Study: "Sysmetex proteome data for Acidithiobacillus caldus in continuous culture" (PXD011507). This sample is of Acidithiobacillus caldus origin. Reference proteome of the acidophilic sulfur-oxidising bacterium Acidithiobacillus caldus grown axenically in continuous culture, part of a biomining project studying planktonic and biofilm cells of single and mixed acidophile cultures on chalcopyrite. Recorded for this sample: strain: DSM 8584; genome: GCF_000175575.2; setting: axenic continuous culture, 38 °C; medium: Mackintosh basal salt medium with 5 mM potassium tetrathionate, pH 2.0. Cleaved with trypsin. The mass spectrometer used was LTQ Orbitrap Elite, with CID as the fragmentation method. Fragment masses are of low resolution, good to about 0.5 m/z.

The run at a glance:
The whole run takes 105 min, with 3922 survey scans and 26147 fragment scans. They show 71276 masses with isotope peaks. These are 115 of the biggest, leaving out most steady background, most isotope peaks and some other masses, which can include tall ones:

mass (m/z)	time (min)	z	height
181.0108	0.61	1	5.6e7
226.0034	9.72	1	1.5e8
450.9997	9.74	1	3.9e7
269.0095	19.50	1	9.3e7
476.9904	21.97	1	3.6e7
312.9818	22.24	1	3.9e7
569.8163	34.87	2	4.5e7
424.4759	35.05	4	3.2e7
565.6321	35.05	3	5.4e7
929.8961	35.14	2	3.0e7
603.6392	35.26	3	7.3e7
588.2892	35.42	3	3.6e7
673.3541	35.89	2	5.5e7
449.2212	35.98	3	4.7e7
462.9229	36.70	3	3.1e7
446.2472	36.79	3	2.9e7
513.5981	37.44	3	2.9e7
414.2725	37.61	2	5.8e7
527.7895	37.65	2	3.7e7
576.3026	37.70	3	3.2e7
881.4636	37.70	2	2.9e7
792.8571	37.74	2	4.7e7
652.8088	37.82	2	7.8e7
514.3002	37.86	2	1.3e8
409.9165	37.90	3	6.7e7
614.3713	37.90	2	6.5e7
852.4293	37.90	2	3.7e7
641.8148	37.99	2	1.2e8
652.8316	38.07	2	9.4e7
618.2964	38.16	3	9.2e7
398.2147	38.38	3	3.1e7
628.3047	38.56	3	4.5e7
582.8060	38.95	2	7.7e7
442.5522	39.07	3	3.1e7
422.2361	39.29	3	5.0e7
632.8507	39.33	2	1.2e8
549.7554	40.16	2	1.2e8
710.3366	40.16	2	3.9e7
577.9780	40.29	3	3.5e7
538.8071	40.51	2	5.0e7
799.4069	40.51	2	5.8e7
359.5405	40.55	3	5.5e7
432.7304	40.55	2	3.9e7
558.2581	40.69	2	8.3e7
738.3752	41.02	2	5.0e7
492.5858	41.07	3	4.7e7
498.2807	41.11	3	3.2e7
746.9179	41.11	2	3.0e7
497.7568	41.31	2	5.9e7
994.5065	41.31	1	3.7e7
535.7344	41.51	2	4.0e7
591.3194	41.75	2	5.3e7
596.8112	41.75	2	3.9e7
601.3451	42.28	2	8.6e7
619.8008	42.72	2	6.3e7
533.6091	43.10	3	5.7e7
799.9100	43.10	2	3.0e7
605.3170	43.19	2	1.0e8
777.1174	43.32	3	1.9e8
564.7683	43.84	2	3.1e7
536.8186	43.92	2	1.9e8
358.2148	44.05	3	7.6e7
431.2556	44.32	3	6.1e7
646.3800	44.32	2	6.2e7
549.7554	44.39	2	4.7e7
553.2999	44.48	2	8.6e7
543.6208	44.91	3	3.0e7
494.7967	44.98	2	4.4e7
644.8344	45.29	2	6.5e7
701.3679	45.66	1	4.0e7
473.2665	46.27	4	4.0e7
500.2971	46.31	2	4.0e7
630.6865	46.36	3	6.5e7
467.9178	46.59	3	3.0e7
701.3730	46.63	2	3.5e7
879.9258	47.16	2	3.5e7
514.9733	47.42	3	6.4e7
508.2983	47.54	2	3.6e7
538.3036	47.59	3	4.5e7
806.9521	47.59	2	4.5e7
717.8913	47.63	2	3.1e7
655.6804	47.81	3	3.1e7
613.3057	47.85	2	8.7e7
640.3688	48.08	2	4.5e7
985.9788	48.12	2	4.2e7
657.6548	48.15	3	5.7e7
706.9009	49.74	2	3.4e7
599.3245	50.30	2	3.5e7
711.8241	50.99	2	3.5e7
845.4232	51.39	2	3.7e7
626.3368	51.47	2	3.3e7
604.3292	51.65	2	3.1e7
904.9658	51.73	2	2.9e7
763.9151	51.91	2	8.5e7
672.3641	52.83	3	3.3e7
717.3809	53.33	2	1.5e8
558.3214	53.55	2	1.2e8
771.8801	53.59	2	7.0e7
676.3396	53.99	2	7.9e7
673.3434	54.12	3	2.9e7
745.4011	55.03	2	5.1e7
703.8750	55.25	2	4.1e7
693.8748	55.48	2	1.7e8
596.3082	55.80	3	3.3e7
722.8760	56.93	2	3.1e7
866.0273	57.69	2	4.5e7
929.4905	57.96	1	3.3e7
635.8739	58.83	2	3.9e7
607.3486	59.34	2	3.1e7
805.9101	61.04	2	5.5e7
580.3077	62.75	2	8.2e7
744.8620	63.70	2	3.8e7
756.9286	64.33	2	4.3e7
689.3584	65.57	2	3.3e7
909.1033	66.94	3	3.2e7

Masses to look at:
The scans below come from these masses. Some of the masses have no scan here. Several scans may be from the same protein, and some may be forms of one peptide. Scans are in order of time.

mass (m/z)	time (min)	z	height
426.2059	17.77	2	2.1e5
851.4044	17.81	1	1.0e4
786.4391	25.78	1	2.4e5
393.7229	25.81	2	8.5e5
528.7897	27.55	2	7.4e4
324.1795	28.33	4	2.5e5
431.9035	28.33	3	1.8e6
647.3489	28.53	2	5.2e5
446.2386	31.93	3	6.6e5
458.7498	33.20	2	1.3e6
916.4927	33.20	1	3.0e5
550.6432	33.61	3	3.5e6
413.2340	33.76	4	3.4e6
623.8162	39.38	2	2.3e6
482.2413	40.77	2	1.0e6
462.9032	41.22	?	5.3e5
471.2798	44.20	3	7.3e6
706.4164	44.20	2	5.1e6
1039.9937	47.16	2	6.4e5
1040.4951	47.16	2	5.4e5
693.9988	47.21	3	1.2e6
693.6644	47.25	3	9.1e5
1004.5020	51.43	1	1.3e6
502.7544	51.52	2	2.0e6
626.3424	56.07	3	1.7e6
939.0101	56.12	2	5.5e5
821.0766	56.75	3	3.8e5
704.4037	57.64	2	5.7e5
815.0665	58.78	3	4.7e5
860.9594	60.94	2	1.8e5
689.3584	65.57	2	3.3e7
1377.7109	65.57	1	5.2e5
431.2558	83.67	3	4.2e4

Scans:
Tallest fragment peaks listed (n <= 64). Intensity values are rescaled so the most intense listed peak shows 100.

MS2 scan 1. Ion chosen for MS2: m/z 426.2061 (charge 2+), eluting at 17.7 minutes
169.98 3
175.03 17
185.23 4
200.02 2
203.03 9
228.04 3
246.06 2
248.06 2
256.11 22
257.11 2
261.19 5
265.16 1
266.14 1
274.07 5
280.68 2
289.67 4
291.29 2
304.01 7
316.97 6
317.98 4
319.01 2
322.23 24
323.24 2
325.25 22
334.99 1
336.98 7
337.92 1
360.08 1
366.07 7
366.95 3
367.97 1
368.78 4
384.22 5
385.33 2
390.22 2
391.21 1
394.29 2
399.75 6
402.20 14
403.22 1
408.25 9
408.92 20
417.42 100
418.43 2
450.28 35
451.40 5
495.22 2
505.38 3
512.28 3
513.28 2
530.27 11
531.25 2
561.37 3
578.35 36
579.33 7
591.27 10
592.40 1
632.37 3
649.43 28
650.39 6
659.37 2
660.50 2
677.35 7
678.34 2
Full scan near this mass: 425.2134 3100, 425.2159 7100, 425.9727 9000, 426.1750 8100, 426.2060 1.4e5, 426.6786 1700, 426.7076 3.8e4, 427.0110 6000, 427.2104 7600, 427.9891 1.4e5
Annotated peaks: 322.23 = y(2) +FR, 450.28 = y(3) +Q, 578.35 = y(4) +Q, 289.67 = y(4) 2+, 649.43 = y(5) +A, 325.25 = y(5) 2+, 368.78 = y(6) 2+ +S, 203.03 = b(2) +DS, 274.07 = b(3) +A, 402.20 = b(4) +Q, 530.27 = b(5) +Q, 677.35 = b(6) +F, 561.37 = y(4)-NH3, 632.37 = y(5)-NH3, 185.23 = b(2)-H2O, 256.11 = b(3)-H2O, 384.22 = b(4)-H2O, 512.28 = b(5)-H2O, 246.06 = a(3), 175.03 = a(2) or y(1), 417.42 = precursor-H2O 2+, 403.22 = b(4) 13C, 451.40 = y(3) 13C, 531.25 = b(5) 13C, 579.33 = y(4) 13C, 650.39 = y(5) 13C, 678.34 = b(6) 13C
Best hit: DSAQQFR
Confidence: 99%

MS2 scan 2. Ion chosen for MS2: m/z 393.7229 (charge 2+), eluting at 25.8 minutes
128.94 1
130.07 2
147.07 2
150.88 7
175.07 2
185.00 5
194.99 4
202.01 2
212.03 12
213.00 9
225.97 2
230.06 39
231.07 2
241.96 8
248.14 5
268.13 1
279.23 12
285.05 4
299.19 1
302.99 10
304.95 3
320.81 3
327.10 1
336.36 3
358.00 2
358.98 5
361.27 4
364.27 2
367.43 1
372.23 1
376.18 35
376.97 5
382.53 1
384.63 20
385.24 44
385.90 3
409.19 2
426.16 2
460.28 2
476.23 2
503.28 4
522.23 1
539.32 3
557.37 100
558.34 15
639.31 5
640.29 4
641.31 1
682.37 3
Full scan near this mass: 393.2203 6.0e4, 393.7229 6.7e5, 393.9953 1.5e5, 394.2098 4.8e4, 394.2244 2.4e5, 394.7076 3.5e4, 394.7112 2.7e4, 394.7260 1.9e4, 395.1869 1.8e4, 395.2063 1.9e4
Annotated peaks: 147.07 = y(1) +K, 248.14 = y(2) +T, 361.27 = y(3) +L, 460.28 = y(4) +V, 557.37 = y(5) +P, 279.23 = y(5) 2+, 336.36 = y(6) 2+ +N, 230.06 = b(2) +DN, 640.29 = b(6), 212.03 = b(2)-H2O, 384.63 = precursor-H2O 2+, 558.34 = y(5) 13C, 641.31 = b(6) 13C
Best hit: DNPVLTK
Confidence: 99%

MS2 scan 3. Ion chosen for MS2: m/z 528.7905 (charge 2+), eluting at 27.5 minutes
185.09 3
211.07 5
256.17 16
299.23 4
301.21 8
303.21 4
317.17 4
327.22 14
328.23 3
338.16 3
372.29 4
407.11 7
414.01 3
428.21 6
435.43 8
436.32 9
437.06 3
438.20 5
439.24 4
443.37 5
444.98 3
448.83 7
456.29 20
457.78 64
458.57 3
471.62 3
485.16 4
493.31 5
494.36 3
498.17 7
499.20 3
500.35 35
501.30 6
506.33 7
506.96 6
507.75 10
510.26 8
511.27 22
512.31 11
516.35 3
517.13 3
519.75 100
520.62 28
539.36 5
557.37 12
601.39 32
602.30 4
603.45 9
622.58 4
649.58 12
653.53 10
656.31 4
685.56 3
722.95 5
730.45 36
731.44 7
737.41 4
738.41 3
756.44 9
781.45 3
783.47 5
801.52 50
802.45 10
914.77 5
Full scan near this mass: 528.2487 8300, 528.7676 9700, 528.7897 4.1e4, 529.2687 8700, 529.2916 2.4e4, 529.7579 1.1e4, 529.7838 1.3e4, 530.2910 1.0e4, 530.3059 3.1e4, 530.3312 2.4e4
Annotated peaks: 301.21 = y(3) +GPK, 372.29 = y(4) +A, 443.37 = y(5) +A, 500.35 = y(6) +G, 601.39 = y(7) +T, 730.45 = y(8) +E, 801.52 = y(9) +A, 457.78 = y(10) 2+ +I, 493.31 = y(11) 2+ +A, 256.17 = b(3) +AAI, 327.22 = b(4) +A, 456.29 = b(5) +E, 557.37 = b(6) +T, 756.44 = b(9) +GAA, 783.47 = y(9)-H2O, 438.20 = b(5)-H2O, 539.36 = b(6)-H2O, 299.23 = a(4), 428.21 = a(5), 519.75 = precursor-H2O 2+, 501.30 = y(6) 13C, 602.30 = y(7) 13C, 731.44 = y(8) 13C, 802.45 = y(9) 13C
Best hit: AAIAETGAAGPK
Confidence: 99%

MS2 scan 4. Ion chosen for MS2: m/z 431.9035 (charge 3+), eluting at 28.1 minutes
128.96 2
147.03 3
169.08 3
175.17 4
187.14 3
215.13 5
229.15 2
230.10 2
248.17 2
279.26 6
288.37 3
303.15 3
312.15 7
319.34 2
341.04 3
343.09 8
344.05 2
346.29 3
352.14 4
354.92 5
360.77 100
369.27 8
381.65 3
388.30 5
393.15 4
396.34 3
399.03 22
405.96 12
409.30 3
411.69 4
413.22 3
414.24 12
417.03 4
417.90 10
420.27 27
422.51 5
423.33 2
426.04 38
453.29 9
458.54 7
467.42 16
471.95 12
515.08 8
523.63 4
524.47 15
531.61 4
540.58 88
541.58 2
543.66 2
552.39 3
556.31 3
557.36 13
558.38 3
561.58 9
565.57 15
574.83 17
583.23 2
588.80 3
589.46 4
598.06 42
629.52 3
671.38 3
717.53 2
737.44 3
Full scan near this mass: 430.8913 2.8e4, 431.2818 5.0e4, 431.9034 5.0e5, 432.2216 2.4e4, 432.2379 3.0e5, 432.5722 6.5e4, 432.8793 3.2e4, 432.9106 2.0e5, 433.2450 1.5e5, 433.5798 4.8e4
Against scan 2, the neutral mass is about 507.26 Da heavier. The peaks in common include that scan's y(1), y(2) and y(5). Shifted by that mass: scan 2's b(2) to 737.44 (b(6) here).
Annotated peaks: 147.03 = y(1) +K, 248.17 = y(2) +T, 557.36 = y(5) +PVL, 671.38 = y(6) +N, 471.95 = y(8) 2+ +RD, 540.58 = y(9) 2+ +H, 598.06 = y(10) 2+ +D, 399.03 = y(10) 3+, 215.13 = b(2) +VD, 352.14 = b(3) +H, 737.44 = b(6) +RDN, 369.27 = b(6) 2+, 417.90 = b(7) 2+ +P, 467.42 = b(8) 2+ +V, 343.09 = y(3)-H2O, 565.57 = b(10)-H2O 2+, 187.14 = a(2), 426.04 = precursor-H2O 3+, 558.38 = y(5) 13C
Best hit: VDHRDNPVLTK
Confidence: 99%

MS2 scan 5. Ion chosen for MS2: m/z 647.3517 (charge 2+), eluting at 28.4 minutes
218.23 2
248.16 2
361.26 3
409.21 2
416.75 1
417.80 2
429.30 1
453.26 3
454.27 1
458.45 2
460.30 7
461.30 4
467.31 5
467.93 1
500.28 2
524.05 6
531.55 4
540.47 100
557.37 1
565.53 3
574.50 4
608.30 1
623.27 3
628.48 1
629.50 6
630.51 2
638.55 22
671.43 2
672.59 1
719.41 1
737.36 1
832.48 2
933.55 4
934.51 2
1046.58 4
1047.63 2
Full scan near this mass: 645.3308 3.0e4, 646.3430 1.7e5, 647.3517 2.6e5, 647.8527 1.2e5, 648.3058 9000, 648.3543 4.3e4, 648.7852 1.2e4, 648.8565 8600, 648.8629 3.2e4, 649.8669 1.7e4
Same neutral mass as scan 4, at another charge and at about the same time. Recurring here: scan 4's b(6), b(7) 2+, b(8) 2+, y(2), y(6) and y(9) 2+.
Annotated peaks: 248.16 = y(2) +TK, 361.26 = y(3) +L, 460.30 = y(4) +V, 671.43 = y(6) +NP, 540.47 = y(9) 2+ +HRD, 623.27 = b(5), 737.36 = b(6) +N, 417.80 = b(7) 2+ +P, 933.55 = b(8) +V, 467.31 = b(8) 2+, 1046.58 = b(9) +L, 574.50 = b(10) 2+ +T, 638.55 = precursor-H2O 2+, 672.59 = y(6) 13C, 934.51 = b(8) 13C, 1047.63 = b(9) 13C
Best hit: VDHRDNPVLTK
Confidence: 99%

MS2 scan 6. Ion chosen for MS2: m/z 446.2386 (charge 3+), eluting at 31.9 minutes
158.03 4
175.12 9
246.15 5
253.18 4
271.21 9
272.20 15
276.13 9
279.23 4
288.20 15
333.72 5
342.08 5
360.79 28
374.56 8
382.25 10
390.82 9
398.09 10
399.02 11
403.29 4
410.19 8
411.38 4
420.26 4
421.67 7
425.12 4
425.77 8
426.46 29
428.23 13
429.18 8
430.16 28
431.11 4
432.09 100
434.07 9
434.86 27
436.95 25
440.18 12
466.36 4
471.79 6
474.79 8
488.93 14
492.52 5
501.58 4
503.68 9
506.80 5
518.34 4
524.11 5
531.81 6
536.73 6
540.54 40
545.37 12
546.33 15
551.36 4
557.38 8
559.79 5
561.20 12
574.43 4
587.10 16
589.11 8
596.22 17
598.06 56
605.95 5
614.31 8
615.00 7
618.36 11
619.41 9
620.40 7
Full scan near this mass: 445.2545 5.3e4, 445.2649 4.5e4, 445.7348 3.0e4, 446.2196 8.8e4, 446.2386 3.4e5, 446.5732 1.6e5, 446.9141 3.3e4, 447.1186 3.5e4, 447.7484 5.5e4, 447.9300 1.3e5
Relative to scan 4, the neutral mass is about 43.01 Da heavier. The peaks in common include scan 4's y(5), y(8) 2+, y(9) 2+ and y(10) 2+. Moved by the same mass, divided by the ion's charge: that scan's b(6) 2+ to 390.82, b(8) 2+ to 488.93.
Annotated peaks: 557.38 = y(5), 279.23 = y(5) 2+, 471.79 = y(8) 2+ +RDN, 540.54 = y(9) 2+ +H, 598.06 = y(10) 2+ +D, 551.36 = b(4), 276.13 = b(4) 2+, 390.82 = b(6) 2+ +DN, 488.93 = b(8) 2+ +PV, 545.37 = b(9) 2+ +L
Best hit: [Carbamyl]-VDHRDNPVLTK
Confidence: 80%
Lower-ranked matches: none of these - 20%

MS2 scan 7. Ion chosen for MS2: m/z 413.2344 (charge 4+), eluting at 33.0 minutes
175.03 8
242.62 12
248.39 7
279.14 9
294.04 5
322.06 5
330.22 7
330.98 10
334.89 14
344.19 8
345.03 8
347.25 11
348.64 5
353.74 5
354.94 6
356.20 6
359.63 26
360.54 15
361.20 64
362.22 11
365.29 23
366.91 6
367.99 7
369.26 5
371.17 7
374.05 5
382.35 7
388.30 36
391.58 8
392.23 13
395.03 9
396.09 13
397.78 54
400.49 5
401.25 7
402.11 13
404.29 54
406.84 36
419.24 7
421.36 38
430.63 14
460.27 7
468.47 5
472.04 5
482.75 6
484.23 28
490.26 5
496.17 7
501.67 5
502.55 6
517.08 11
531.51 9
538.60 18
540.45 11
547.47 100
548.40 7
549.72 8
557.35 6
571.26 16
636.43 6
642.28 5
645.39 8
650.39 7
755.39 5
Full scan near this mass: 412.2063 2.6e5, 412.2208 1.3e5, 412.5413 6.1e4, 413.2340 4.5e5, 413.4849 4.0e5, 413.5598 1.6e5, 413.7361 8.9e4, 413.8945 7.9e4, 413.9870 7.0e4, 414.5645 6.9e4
Against scan 5, this peptide measures about 356.22 Da heavier. The peaks in common include scan 5's y(3), y(4) and y(9) 2+. Shifted by that mass, divided by the ion's charge: scan 5's b(8) 2+ to 645.39 (b(11) 2+ here).
Annotated peaks: 361.20 = y(3) +LTK, 460.27 = y(4) +V, 557.35 = y(5) +P, 279.14 = y(5) 2+, 540.45 = y(9) 2+, 484.23 = y(12) 3+ +RVD, 517.08 = y(13) 3+ +V, 571.26 = b(5), 490.26 = b(8) 2+ +HRD, 547.47 = b(9) 2+ +N, 397.78 = b(10) 3+ +P, 645.39 = b(11) 2+ +V, 531.51 = y(9)-H2O 2+, 362.22 = y(3) 13C
Best hit: TVRVDHRDNPVLTK
Confidence: 99%

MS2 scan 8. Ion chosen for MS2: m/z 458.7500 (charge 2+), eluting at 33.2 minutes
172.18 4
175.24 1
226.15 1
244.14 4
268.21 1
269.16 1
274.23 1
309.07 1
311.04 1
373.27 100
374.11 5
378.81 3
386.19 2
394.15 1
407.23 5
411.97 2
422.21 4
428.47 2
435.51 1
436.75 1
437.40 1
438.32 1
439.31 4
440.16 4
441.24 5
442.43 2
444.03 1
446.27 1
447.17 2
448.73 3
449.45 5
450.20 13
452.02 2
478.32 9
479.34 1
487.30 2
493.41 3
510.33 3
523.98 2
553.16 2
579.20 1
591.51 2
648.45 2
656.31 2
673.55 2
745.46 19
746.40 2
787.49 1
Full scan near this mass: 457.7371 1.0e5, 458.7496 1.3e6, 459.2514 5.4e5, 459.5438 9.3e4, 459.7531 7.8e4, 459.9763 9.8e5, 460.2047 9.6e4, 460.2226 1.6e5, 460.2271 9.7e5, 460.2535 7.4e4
Annotated peaks: 244.14 = y(2) +PK, 407.23 = y(3) +Y, 478.32 = y(4) +A, 745.46 = y(7) +PGI, 373.27 = y(7) 2+, 172.18 = b(2) +GN, 439.31 = b(5) +PGI, 510.33 = b(6) +A, 422.21 = b(5)-NH3, 493.41 = b(6)-NH3, 656.31 = b(7)-NH3, 479.34 = y(4) 13C, 746.40 = y(7) 13C
Best hit: GNPGIAYPK
Confidence: 99%

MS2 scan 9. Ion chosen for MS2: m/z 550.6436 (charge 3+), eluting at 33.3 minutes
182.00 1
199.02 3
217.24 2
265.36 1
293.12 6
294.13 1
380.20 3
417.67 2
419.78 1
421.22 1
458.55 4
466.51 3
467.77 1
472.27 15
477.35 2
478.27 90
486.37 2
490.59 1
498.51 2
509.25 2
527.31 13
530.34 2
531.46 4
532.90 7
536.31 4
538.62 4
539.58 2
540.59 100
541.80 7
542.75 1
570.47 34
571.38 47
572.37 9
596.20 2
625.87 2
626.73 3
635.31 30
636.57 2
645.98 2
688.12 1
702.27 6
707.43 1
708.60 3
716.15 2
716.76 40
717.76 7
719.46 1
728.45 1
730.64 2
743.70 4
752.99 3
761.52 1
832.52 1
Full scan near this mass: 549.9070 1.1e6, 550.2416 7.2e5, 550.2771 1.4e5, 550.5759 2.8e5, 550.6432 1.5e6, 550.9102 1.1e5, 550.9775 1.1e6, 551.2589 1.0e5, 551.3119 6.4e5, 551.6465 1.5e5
Against scan 4, the neutral mass is about 356.22 Da heavier. The peaks in common include scan 4's y(8) 2+ and y(9) 2+. Shifted by that mass: that scan's b(2) to 571.38 (b(5) here).
Annotated peaks: 472.27 = y(8) 2+, 540.59 = y(9) 2+ +H, 571.38 = b(5), 531.46 = y(9)-H2O 2+, 572.37 = b(5) 13C
Best hit: TVRVDHRDNPVLTK
Confidence: 75%
Lower-ranked matches: none of these - 25%

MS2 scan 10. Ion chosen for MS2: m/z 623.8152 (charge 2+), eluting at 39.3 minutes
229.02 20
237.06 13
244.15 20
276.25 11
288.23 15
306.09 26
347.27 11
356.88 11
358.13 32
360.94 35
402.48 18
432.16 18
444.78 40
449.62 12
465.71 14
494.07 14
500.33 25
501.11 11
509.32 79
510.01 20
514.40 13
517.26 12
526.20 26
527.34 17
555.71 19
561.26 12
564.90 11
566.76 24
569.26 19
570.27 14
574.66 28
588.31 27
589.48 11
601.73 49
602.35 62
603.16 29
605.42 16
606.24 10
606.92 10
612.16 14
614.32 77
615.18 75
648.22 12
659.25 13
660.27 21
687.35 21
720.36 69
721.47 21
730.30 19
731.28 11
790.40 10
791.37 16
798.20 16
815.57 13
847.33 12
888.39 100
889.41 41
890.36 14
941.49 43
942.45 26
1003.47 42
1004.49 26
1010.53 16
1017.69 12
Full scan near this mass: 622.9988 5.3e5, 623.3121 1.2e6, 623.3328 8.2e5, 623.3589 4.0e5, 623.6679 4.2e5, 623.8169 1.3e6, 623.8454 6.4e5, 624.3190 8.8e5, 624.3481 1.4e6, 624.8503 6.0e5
Annotated peaks: 517.26 = y(4), 588.31 = y(5) +A, 687.35 = y(6) +V, 815.57 = y(7) +Q, 1017.69 = y(9) +MA, 509.32 = y(9) 2+, 566.76 = y(10) 2+ +D, 360.94 = b(3) +[Carbamyl]-ADM, 432.16 = b(4) +A, 659.25 = b(6) +QV, 730.30 = b(7) +A, 500.33 = y(4)-NH3 or y(9)-H2O 2+, 614.32 = precursor-H2O 2+, 589.48 = y(5) 13C, 731.28 = b(7) 13C
Best hit: [Carbamyl]-ADMAQVADRVK
Confidence: 85%
Lower-ranked matches: IDEPAPEFTAR via the M+1 peak - 5%

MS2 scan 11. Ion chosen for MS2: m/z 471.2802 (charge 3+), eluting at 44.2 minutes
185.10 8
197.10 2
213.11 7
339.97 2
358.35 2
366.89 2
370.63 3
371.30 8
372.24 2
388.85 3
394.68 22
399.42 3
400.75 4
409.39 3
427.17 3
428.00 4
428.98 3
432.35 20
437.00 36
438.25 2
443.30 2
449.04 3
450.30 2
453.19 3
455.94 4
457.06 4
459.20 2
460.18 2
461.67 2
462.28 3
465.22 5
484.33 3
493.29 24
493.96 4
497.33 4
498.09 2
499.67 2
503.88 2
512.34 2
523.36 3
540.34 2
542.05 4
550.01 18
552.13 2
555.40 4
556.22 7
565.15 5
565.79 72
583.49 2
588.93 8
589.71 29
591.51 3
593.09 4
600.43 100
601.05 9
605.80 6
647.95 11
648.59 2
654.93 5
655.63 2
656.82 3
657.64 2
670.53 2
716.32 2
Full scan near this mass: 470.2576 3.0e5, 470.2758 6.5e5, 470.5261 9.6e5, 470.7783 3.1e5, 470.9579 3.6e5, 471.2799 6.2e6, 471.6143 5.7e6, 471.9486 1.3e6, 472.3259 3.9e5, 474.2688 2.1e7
Annotated peaks: 437.00 = y(7) 2+, 493.29 = y(8) 2+ +L, 550.01 = y(9) 2+ +L, 600.43 = y(10) 2+ +T, 213.11 = b(2) +VL, 427.17 = b(4) +TL, 540.34 = b(5) +L, 647.95 = y(11)-H2O 2+, 432.35 = y(11)-H2O 3+, 185.10 = a(2)
Best hit: VLTLLRPQMQGR
Confidence: 99%

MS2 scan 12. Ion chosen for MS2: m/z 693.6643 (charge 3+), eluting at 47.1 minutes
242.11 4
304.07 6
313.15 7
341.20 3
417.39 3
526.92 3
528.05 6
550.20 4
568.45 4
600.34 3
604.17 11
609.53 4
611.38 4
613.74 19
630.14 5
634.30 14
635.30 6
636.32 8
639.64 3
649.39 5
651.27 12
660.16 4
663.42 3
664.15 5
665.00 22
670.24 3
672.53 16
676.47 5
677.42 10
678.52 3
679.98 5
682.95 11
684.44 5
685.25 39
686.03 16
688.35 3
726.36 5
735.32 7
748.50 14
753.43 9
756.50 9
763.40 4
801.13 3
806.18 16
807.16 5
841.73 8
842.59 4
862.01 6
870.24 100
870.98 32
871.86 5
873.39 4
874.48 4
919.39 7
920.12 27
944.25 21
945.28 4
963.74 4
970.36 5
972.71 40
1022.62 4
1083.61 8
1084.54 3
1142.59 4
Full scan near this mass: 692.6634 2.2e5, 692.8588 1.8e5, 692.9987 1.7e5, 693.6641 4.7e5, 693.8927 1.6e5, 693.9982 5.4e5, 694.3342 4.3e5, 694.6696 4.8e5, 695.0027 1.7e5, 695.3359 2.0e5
Annotated peaks: 611.38 = y(5), 726.36 = y(6) +D, 873.39 = y(7) +F, 748.50 = y(14) 2+, 806.18 = y(15) 2+ +D, 870.24 = y(17) 2+ +GA, 919.39 = y(18) 2+ +V, 651.27 = y(19) 3+ +L, 242.11 = b(3) +AGL, 341.20 = b(4) +V, 568.45 = b(13) 2+, 604.17 = b(14) 2+ +A, 677.42 = b(15) 2+ +F, 944.25 = y(8) or b(20)-H2O 2+
Best hit: AGLVGADGATHQGAFDMAYAR
Confidence: 99%

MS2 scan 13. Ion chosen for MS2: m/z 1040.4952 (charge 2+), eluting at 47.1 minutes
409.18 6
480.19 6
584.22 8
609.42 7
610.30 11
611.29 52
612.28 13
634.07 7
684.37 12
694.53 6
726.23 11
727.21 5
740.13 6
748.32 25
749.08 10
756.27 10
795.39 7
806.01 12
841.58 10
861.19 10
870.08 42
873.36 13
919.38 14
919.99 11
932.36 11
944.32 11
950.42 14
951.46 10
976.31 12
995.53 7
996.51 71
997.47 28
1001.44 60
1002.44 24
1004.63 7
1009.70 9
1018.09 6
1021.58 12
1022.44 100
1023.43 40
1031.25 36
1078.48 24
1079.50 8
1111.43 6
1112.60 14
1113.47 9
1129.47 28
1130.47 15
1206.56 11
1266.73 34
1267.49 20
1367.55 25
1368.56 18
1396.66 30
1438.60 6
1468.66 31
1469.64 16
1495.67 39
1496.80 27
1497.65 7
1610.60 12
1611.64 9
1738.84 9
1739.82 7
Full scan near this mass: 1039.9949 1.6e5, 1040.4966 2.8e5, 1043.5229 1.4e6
Annotated peaks: 409.18 = y(3) +YAR, 480.19 = y(4) +A, 611.29 = y(5) +M, 726.23 = y(6) +D, 873.36 = y(7) +F, 944.32 = y(8) +A, 1001.44 = y(9) +G, 1129.47 = y(10) +Q, 1266.73 = y(11) +H, 634.07 = y(11) 2+, 1367.55 = y(12) +T, 1438.60 = y(13) +A, 1495.67 = y(14) +G, 748.32 = y(14) 2+, 1610.60 = y(15) +D, 806.01 = y(15) 2+, 841.58 = y(16) 2+ +A, 1738.84 = y(17) +G, 870.08 = y(17) 2+, 919.38 = y(18) 2+ +V, 1004.63 = y(20) 2+ +GL, 584.22 = b(7), 950.42 = b(11), 1078.48 = b(12) +Q, 1206.56 = b(14) +GA, 1468.66 = b(16) +FD, 1111.43 = y(10)-H2O, 995.53 = y(20)-H2O 2+, 694.53 = b(9)-H2O, 795.39 = b(10)-H2O, 932.36 = b(11)-H2O, 684.37 = a(9) or y(12) 2+, 1031.25 = precursor-H2O 2+, 612.28 = y(5) 13C, 727.21 = y(6) 13C, 951.46 = b(11) 13C, 1002.44 = y(9) 13C, 1079.50 = b(12) 13C, 1130.47 = y(10) 13C, 1368.56 = y(12) 13C, 1469.64 = b(16) 13C, 1496.80 = y(14) 13C, 1611.64 = y(15) 13C, 1739.82 = y(17) 13C
Best hit: AGLVGADGATHQGAFDMAYAR via the M+1 peak
Confidence: 99%

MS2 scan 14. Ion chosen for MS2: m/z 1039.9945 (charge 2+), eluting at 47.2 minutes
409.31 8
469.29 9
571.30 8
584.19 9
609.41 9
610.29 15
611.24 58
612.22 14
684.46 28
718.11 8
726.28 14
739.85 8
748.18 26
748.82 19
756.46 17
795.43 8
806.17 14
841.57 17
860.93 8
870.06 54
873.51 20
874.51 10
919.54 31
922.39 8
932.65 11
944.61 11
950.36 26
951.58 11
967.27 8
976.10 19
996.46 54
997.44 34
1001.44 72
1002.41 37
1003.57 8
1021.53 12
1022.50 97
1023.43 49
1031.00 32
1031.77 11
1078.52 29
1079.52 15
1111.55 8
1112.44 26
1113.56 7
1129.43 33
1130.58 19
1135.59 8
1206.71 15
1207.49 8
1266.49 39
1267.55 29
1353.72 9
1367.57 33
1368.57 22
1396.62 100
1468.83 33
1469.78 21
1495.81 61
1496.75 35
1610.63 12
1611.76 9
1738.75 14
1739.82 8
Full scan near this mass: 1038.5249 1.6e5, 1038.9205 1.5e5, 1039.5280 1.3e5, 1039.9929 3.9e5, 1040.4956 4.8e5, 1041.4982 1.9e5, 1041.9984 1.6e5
Same neutral mass as scan 12, at another charge and at about the same time. The peaks in common include scan 12's y(5), y(6), y(7), y(14) 2+, y(17) 2+ and y(18) 2+.
Annotated peaks: 409.31 = y(3) +YAR, 611.24 = y(5) +MA, 726.28 = y(6) +D, 873.51 = y(7) +F, 1001.44 = y(9) +GA, 1129.43 = y(10) +Q, 1266.49 = y(11) +H, 1367.57 = y(12) +T, 1495.81 = y(14) +GA, 748.82 = y(14) 2+, 1610.63 = y(15) +D, 841.57 = y(16) 2+ +A, 1738.75 = y(17) +G, 870.06 = y(17) 2+, 919.54 = y(18) 2+ +V, 976.10 = y(19) 2+ +L, 469.29 = b(6), 584.19 = b(7) +D, 950.36 = b(11), 1078.52 = b(12) +Q, 1135.59 = b(13) +G, 1353.72 = b(15) +AF, 1468.83 = b(16) +D, 1111.55 = y(10)-H2O, 1112.44 = y(10)-NH3, 860.93 = y(17)-H2O 2+, 795.43 = b(10)-H2O, 922.39 = a(11), 684.46 = y(12) 2+ or a(9), 1031.00 = precursor-H2O 2+, 612.22 = y(5) 13C, 874.51 = y(7) 13C, 1002.41 = y(9) 13C, 1079.52 = b(12) 13C, 1113.56 = y(10)-NH3 13C, 1130.58 = y(10) 13C, 1267.55 = y(11) 13C, 1368.57 = y(12) 13C, 1469.78 = b(16) 13C, 1496.75 = y(14) 13C, 1611.76 = y(15) 13C, 1739.82 = y(17) 13C
Best hit: AGLVGADGATHQGAFDMAYAR
Confidence: 99%

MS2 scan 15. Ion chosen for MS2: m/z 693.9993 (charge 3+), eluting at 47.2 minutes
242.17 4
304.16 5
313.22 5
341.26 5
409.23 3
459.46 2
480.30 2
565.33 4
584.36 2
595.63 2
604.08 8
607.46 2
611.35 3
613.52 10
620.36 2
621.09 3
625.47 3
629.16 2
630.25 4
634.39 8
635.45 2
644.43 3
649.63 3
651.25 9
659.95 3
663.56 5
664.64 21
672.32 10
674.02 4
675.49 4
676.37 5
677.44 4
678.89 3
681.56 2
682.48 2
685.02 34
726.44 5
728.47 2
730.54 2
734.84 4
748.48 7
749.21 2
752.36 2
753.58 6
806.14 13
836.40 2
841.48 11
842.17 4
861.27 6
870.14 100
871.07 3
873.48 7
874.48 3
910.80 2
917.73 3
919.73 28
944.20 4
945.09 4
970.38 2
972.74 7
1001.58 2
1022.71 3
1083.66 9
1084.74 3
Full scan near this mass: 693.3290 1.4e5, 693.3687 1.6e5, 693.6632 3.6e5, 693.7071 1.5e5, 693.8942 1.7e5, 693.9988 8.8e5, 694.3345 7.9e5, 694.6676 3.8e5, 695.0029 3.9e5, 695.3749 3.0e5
Annotated peaks: 409.23 = y(3) +YAR, 480.30 = y(4) +A, 611.35 = y(5) +M, 873.48 = y(7) +FD, 1001.58 = y(9) +GA, 565.33 = y(10) 2+ +Q, 748.48 = y(14) 2+, 806.14 = y(15) 2+ +D, 841.48 = y(16) 2+ +A, 870.14 = y(17) 2+ +G, 919.73 = y(18) 2+ +V, 651.25 = y(19) 3+ +L, 242.17 = b(3) +AGL, 341.26 = b(4) +V, 584.36 = b(7) +GAD, 604.08 = b(14) 2+, 613.52 = y(18) 3+ or a(8), 874.48 = y(7) 13C
Best hit: AGLVGADGATHQGAFDMAYAR via the M+1 peak
Confidence: 98%

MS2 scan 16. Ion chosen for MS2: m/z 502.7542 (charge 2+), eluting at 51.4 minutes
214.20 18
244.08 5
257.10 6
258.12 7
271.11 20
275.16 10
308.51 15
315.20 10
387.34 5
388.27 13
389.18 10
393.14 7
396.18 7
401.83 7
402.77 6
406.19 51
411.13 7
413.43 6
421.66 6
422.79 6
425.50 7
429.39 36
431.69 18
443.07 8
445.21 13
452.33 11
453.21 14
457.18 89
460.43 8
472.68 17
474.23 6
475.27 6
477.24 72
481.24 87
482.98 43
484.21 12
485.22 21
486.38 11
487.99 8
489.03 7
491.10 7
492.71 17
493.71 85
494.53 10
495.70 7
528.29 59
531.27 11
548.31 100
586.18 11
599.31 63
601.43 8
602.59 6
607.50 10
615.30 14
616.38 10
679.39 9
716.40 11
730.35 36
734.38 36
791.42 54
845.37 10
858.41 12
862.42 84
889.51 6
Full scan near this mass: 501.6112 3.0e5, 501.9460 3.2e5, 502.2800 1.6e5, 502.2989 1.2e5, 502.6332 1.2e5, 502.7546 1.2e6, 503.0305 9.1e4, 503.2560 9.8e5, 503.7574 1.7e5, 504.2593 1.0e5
Annotated peaks: 275.16 = y(2) +QK, 406.19 = y(3) +M, 477.24 = y(4) +A, 548.31 = y(5) +A, 734.38 = y(6) +W, 791.42 = y(7) +G, 396.18 = y(7) 2+, 862.42 = y(8) +A, 431.69 = y(8) 2+, 214.20 = b(2) +[Carbamyl]-VA, 271.11 = b(3) +G, 457.18 = b(4) +W, 528.29 = b(5) +A, 599.31 = b(6) +A, 730.35 = b(7) +M, 858.41 = b(8) +Q, 257.10 = y(2)-H2O, 258.12 = y(2)-NH3, 388.27 = y(3)-H2O, 531.27 = y(5)-NH3, 716.40 = y(6)-H2O, 845.37 = y(8)-NH3, 493.71 = precursor-H2O 2+
Best hit: [Carbamyl]-VAGWAAMQK
Confidence: 90%

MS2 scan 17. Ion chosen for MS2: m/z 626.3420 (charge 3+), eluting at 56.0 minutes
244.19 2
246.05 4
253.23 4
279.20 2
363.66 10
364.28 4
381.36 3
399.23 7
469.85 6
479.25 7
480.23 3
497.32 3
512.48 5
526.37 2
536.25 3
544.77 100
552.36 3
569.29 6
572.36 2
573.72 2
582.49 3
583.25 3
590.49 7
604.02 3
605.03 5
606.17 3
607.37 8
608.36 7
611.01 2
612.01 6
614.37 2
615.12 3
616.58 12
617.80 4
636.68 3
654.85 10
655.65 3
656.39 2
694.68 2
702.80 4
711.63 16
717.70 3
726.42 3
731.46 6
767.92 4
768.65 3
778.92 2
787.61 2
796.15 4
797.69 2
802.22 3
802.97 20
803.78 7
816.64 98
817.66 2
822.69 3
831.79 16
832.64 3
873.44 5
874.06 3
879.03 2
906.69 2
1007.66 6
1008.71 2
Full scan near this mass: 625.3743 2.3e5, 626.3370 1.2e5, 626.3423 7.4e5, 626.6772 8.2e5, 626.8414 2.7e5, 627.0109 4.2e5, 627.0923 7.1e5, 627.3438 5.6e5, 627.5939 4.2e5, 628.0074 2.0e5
Annotated peaks: 726.42 = y(6), 363.66 = y(6) 2+, 526.37 = y(9) 2+ +IPD, 590.49 = y(10) 2+ +Q, 654.85 = y(11) 2+ +E, 711.63 = y(12) 2+ +L, 816.64 = y(14) 2+ +PL, 544.77 = y(14) 3+, 246.05 = b(2) +MN, 569.29 = b(5) +PLL
Best hit: MNPLLEQIPDPQGLRR
Confidence: 99%

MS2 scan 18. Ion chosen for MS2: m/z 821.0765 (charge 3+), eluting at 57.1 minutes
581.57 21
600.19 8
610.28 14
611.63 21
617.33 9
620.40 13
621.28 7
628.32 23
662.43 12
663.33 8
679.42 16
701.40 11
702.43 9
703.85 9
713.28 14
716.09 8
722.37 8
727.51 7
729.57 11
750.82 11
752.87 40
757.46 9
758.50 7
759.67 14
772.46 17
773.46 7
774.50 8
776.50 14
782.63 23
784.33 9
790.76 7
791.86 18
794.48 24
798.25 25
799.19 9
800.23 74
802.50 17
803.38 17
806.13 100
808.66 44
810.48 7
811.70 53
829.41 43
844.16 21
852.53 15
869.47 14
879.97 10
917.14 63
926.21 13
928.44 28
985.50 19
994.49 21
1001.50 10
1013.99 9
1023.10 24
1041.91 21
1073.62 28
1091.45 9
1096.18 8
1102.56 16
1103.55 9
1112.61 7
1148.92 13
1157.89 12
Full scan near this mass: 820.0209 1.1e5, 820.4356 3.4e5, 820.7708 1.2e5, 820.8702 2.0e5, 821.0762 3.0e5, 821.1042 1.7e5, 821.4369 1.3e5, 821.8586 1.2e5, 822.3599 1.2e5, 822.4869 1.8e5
Annotated peaks: 774.50 = y(14) 2+, 917.14 = y(16) 2+ +ER, 628.32 = b(5), 759.67 = b(12) 2+, 610.28 = b(5)-H2O, 757.46 = y(7) or b(6), 852.53 = b(14) 2+ or y(15) 2+
Best hit: QREVDERQEMTDADILGIVDK via the M+1 peak
Confidence: 30%
Lower-ranked matches: none of these - 70%

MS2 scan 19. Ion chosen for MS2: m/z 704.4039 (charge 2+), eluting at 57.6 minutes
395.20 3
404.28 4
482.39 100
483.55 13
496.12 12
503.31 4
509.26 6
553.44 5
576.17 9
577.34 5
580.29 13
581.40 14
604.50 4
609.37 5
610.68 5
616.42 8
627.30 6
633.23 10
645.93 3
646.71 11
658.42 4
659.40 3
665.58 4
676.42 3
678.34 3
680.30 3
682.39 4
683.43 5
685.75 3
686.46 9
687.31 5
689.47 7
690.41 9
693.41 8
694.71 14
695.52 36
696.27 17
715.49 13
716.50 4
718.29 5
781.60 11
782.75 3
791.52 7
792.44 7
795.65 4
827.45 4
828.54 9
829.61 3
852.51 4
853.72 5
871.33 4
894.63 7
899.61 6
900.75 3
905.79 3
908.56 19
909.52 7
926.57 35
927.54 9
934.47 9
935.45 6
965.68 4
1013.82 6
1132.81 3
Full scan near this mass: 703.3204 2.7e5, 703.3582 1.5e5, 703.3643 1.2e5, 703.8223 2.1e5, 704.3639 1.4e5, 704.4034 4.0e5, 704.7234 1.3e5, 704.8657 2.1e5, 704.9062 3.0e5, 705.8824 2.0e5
Annotated peaks: 482.39 = y(4), 581.40 = y(5) +V, 781.60 = y(7) +SL, 894.63 = y(8) +L, 965.68 = y(9) +A, 576.17 = y(11) 2+ +GQ, 627.30 = b(7), 827.45 = b(9) +SL, 926.57 = b(10) +V, 1132.81 = y(11)-H2O, 609.37 = b(7)-H2O, 908.56 = b(10)-H2O, 686.46 = a(8), 695.52 = precursor-H2O 2+, 782.75 = y(7) 13C, 927.54 = b(10) 13C
Best hit: EGAGQALSLVPPLR
Confidence: 99%

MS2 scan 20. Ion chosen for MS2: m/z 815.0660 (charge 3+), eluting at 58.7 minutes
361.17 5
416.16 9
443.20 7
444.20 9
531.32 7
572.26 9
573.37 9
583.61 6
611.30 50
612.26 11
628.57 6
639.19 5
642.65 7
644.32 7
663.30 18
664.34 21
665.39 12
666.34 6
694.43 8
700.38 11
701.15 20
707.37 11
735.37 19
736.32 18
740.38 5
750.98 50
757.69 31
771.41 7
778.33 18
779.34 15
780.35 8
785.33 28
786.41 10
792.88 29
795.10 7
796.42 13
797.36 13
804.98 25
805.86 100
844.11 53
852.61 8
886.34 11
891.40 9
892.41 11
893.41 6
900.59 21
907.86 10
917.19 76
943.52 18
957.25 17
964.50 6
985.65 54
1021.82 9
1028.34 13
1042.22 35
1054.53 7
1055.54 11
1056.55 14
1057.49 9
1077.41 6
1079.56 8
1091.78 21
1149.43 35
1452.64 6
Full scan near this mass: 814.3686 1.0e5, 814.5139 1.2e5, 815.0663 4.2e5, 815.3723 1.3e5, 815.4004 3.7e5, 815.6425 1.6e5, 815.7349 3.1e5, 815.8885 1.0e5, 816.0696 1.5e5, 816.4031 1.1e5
Annotated peaks: 361.17 = y(3) +VDK, 531.32 = y(5) +GI, 644.32 = y(6) +L, 757.69 = y(7) +I, 943.52 = y(9) +AD, 852.61 = y(15) 2+, 917.19 = y(16) 2+ +E, 611.30 = b(5), 740.38 = b(6) +E, 750.98 = b(12) 2+, 844.11 = b(14) 2+ +AD, 900.59 = b(15) 2+ +I, 957.25 = b(16) 2+ +L, 985.65 = b(17) 2+ +G, 1042.22 = b(18) 2+ +I, 1091.78 = b(19) 2+ +V, 1149.43 = b(20) 2+ +D, 1079.56 = y(19)-H2O 2+, 891.40 = b(15)-H2O 2+, 612.26 = b(5) 13C
Best hit: [Gln->pyro-Glu]-QREVDERQEMTDADILGIVDK
Confidence: 99%

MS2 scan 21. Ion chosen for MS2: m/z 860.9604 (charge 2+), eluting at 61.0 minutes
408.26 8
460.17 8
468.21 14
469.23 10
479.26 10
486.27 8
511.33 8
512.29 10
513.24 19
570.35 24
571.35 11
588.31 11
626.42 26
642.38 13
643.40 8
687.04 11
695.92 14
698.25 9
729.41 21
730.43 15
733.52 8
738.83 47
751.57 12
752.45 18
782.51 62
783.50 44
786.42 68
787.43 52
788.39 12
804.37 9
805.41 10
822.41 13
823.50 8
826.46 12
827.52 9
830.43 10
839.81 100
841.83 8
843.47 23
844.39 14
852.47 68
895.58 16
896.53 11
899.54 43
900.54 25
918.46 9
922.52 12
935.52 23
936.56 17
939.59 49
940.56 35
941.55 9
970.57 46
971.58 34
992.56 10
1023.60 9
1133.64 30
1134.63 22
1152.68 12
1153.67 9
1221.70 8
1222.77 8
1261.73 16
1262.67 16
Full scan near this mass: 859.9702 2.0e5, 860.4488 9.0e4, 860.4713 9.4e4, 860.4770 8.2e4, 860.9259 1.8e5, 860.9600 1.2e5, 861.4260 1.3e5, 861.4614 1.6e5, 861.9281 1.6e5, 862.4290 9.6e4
Annotated peaks: 570.35 = y(5), 782.51 = y(7) +PD, 895.58 = y(8) +I, 1023.60 = y(9) +Q, 1152.68 = y(10) +E, 738.83 = y(13) 2+ +PLL, 698.25 = b(6), 826.46 = b(7) +Q, 939.59 = b(8) +I, 922.52 = b(8)-NH3, 1133.64 = b(10)-H2O, 571.35 = y(5) 13C, 896.53 = y(8) 13C, 940.56 = b(8) 13C, 1153.67 = y(10) 13C
Best hit: MNPLLEQIPDPQGLR
Confidence: 90%

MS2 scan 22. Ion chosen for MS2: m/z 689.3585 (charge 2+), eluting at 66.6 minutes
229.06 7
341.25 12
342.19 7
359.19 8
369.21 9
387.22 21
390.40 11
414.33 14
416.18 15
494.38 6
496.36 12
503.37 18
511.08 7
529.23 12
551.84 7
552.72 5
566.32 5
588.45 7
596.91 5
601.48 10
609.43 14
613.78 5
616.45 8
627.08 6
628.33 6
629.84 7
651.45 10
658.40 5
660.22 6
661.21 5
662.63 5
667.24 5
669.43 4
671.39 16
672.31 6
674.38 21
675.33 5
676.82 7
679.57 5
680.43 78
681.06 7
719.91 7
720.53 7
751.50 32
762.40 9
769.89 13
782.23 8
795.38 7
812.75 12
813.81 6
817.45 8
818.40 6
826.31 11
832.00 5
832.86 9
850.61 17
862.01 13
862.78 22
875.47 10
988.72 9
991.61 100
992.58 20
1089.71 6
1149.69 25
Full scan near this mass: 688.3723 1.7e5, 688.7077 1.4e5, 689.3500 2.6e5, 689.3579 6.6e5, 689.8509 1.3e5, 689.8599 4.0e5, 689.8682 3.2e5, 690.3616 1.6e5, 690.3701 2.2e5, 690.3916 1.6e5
Annotated peaks: 494.38 = y(4), 609.43 = y(5) +D, 795.38 = y(6) +W, 991.61 = y(8) +PV, 496.36 = y(8) 2+, 1149.69 = y(10) +GT, 229.06 = b(2) +VE, 387.22 = b(4) +GT, 369.21 = b(4)-H2O, 751.50 = b(7)-H2O, 359.19 = a(4), 680.43 = precursor-H2O 2+, 992.58 = y(8) 13C
Best hit: VEGTPVWDIFSK
Confidence: 90%

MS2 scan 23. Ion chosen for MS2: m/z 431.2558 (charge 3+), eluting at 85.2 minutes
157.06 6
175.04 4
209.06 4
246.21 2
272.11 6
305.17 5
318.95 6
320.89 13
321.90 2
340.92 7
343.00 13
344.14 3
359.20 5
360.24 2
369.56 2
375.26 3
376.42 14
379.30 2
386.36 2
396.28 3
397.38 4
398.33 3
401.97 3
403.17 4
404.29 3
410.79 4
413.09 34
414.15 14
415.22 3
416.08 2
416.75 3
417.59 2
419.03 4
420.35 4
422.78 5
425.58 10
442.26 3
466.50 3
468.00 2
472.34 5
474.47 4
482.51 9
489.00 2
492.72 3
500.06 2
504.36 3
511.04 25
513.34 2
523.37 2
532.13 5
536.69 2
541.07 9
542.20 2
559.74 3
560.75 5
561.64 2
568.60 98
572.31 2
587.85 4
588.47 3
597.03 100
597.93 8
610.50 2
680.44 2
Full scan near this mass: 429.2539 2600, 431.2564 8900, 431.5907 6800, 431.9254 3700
Annotated peaks: -
Best hit: no confident match

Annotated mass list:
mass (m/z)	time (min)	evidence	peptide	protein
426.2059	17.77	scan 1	DSAQQFR	Glutamyl-tRNA amidotransferase (A0A1E7YLW6)
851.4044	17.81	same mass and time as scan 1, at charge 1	DSAQQFR	Glutamyl-tRNA amidotransferase (A0A1E7YLW6)
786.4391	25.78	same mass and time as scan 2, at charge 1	DNPVLTK	Thiosulfohydrolase SoxB (A0A1E7YLY7)
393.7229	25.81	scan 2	DNPVLTK	Thiosulfohydrolase SoxB (A0A1E7YLY7)
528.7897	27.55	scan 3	AAIAETGAAGPK	Glutamyl-tRNA amidotransferase (A0A1E7YLW6)
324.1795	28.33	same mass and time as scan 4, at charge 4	VDHRDNPVLTK	Thiosulfohydrolase SoxB (A0A1E7YLY7)
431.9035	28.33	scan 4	VDHRDNPVLTK	Thiosulfohydrolase SoxB (A0A1E7YLY7)
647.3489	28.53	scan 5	VDHRDNPVLTK	Thiosulfohydrolase SoxB (A0A1E7YLY7)
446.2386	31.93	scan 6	[Carbamyl]-VDHRDNPVLTK (uncertain)	Thiosulfohydrolase SoxB (A0A1E7YLY7), if the peptide is right
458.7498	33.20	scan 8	GNPGIAYPK	Thiosulfohydrolase SoxB (A0A1E7YLY7)
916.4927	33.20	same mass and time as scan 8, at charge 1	GNPGIAYPK	Thiosulfohydrolase SoxB (A0A1E7YLY7)
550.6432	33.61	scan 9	TVRVDHRDNPVLTK (uncertain)	Thiosulfohydrolase SoxB (A0A1E7YLY7), if the peptide is right
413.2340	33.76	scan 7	TVRVDHRDNPVLTK	Thiosulfohydrolase SoxB (A0A1E7YLY7)
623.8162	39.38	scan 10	[Carbamyl]-ADMAQVADRVK	Glutamyl-tRNA amidotransferase (A0A1E7YLW6)
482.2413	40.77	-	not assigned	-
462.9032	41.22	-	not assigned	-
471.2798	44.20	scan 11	VLTLLRPQMQGR	Glutamyl-tRNA amidotransferase (A0A1E7YLW6)
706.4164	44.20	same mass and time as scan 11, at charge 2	VLTLLRPQMQGR	Glutamyl-tRNA amidotransferase (A0A1E7YLW6)
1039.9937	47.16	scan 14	AGLVGADGATHQGAFDMAYAR	dxs
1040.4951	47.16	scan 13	AGLVGADGATHQGAFDMAYAR via the M+1 peak	dxs
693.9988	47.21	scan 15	AGLVGADGATHQGAFDMAYAR via the M+1 peak	dxs
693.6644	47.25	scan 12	AGLVGADGATHQGAFDMAYAR	dxs
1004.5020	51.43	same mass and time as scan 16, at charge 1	[Carbamyl]-VAGWAAMQK	Thiosulfohydrolase SoxB (A0A1E7YLY7)
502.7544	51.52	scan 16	[Carbamyl]-VAGWAAMQK	Thiosulfohydrolase SoxB (A0A1E7YLY7)
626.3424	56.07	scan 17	MNPLLEQIPDPQGLRR	dxs
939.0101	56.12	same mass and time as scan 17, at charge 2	MNPLLEQIPDPQGLRR	dxs
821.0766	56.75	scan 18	QREVDERQEMTDADILGIVDK via the M+1 peak (only a guess)	Glutamyl-tRNA amidotransferase (A0A1E7YLW6), if the peptide is right
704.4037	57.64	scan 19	EGAGQALSLVPPLR	dxs
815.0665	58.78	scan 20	[Gln->pyro-Glu]-QREVDERQEMTDADILGIVDK	Glutamyl-tRNA amidotransferase (A0A1E7YLW6)
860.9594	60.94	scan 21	MNPLLEQIPDPQGLR	dxs
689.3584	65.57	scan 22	VEGTPVWDIFSK	Thiosulfohydrolase SoxB (A0A1E7YLY7)
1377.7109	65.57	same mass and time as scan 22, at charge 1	VEGTPVWDIFSK	Thiosulfohydrolase SoxB (A0A1E7YLY7)
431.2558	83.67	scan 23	not assigned	-

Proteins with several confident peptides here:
- Scans 1, 3, 10, 11 and 20: 5 peptides of Glutamyl-tRNA amidotransferase (BAE27_09165, A0A1E7YLW6). These scans cover residues 35-55, 62-68, 105-116 and 121-143 of its 148 residues. Scan 18 may belong here too.
- Scans 2, 4, 5, 7, 8, 16 and 22: 6 peptides of Thiosulfohydrolase SoxB (BAE27_09475, A0A1E7YLY7). These scans cover residues 513-533, 540-553 and 557-565 of its 569 residues. Scans 6 and 9 may belong here too.
- Scans 12, 13, 14, 15, 17, 19 and 21: 4 peptides of 1-deoxy-D-xylulose-5-phosphate synthase (dxs, A0A1E7Z0E0). These scans cover residues 1-16, 204-217 and 415-435 of its 624 residues.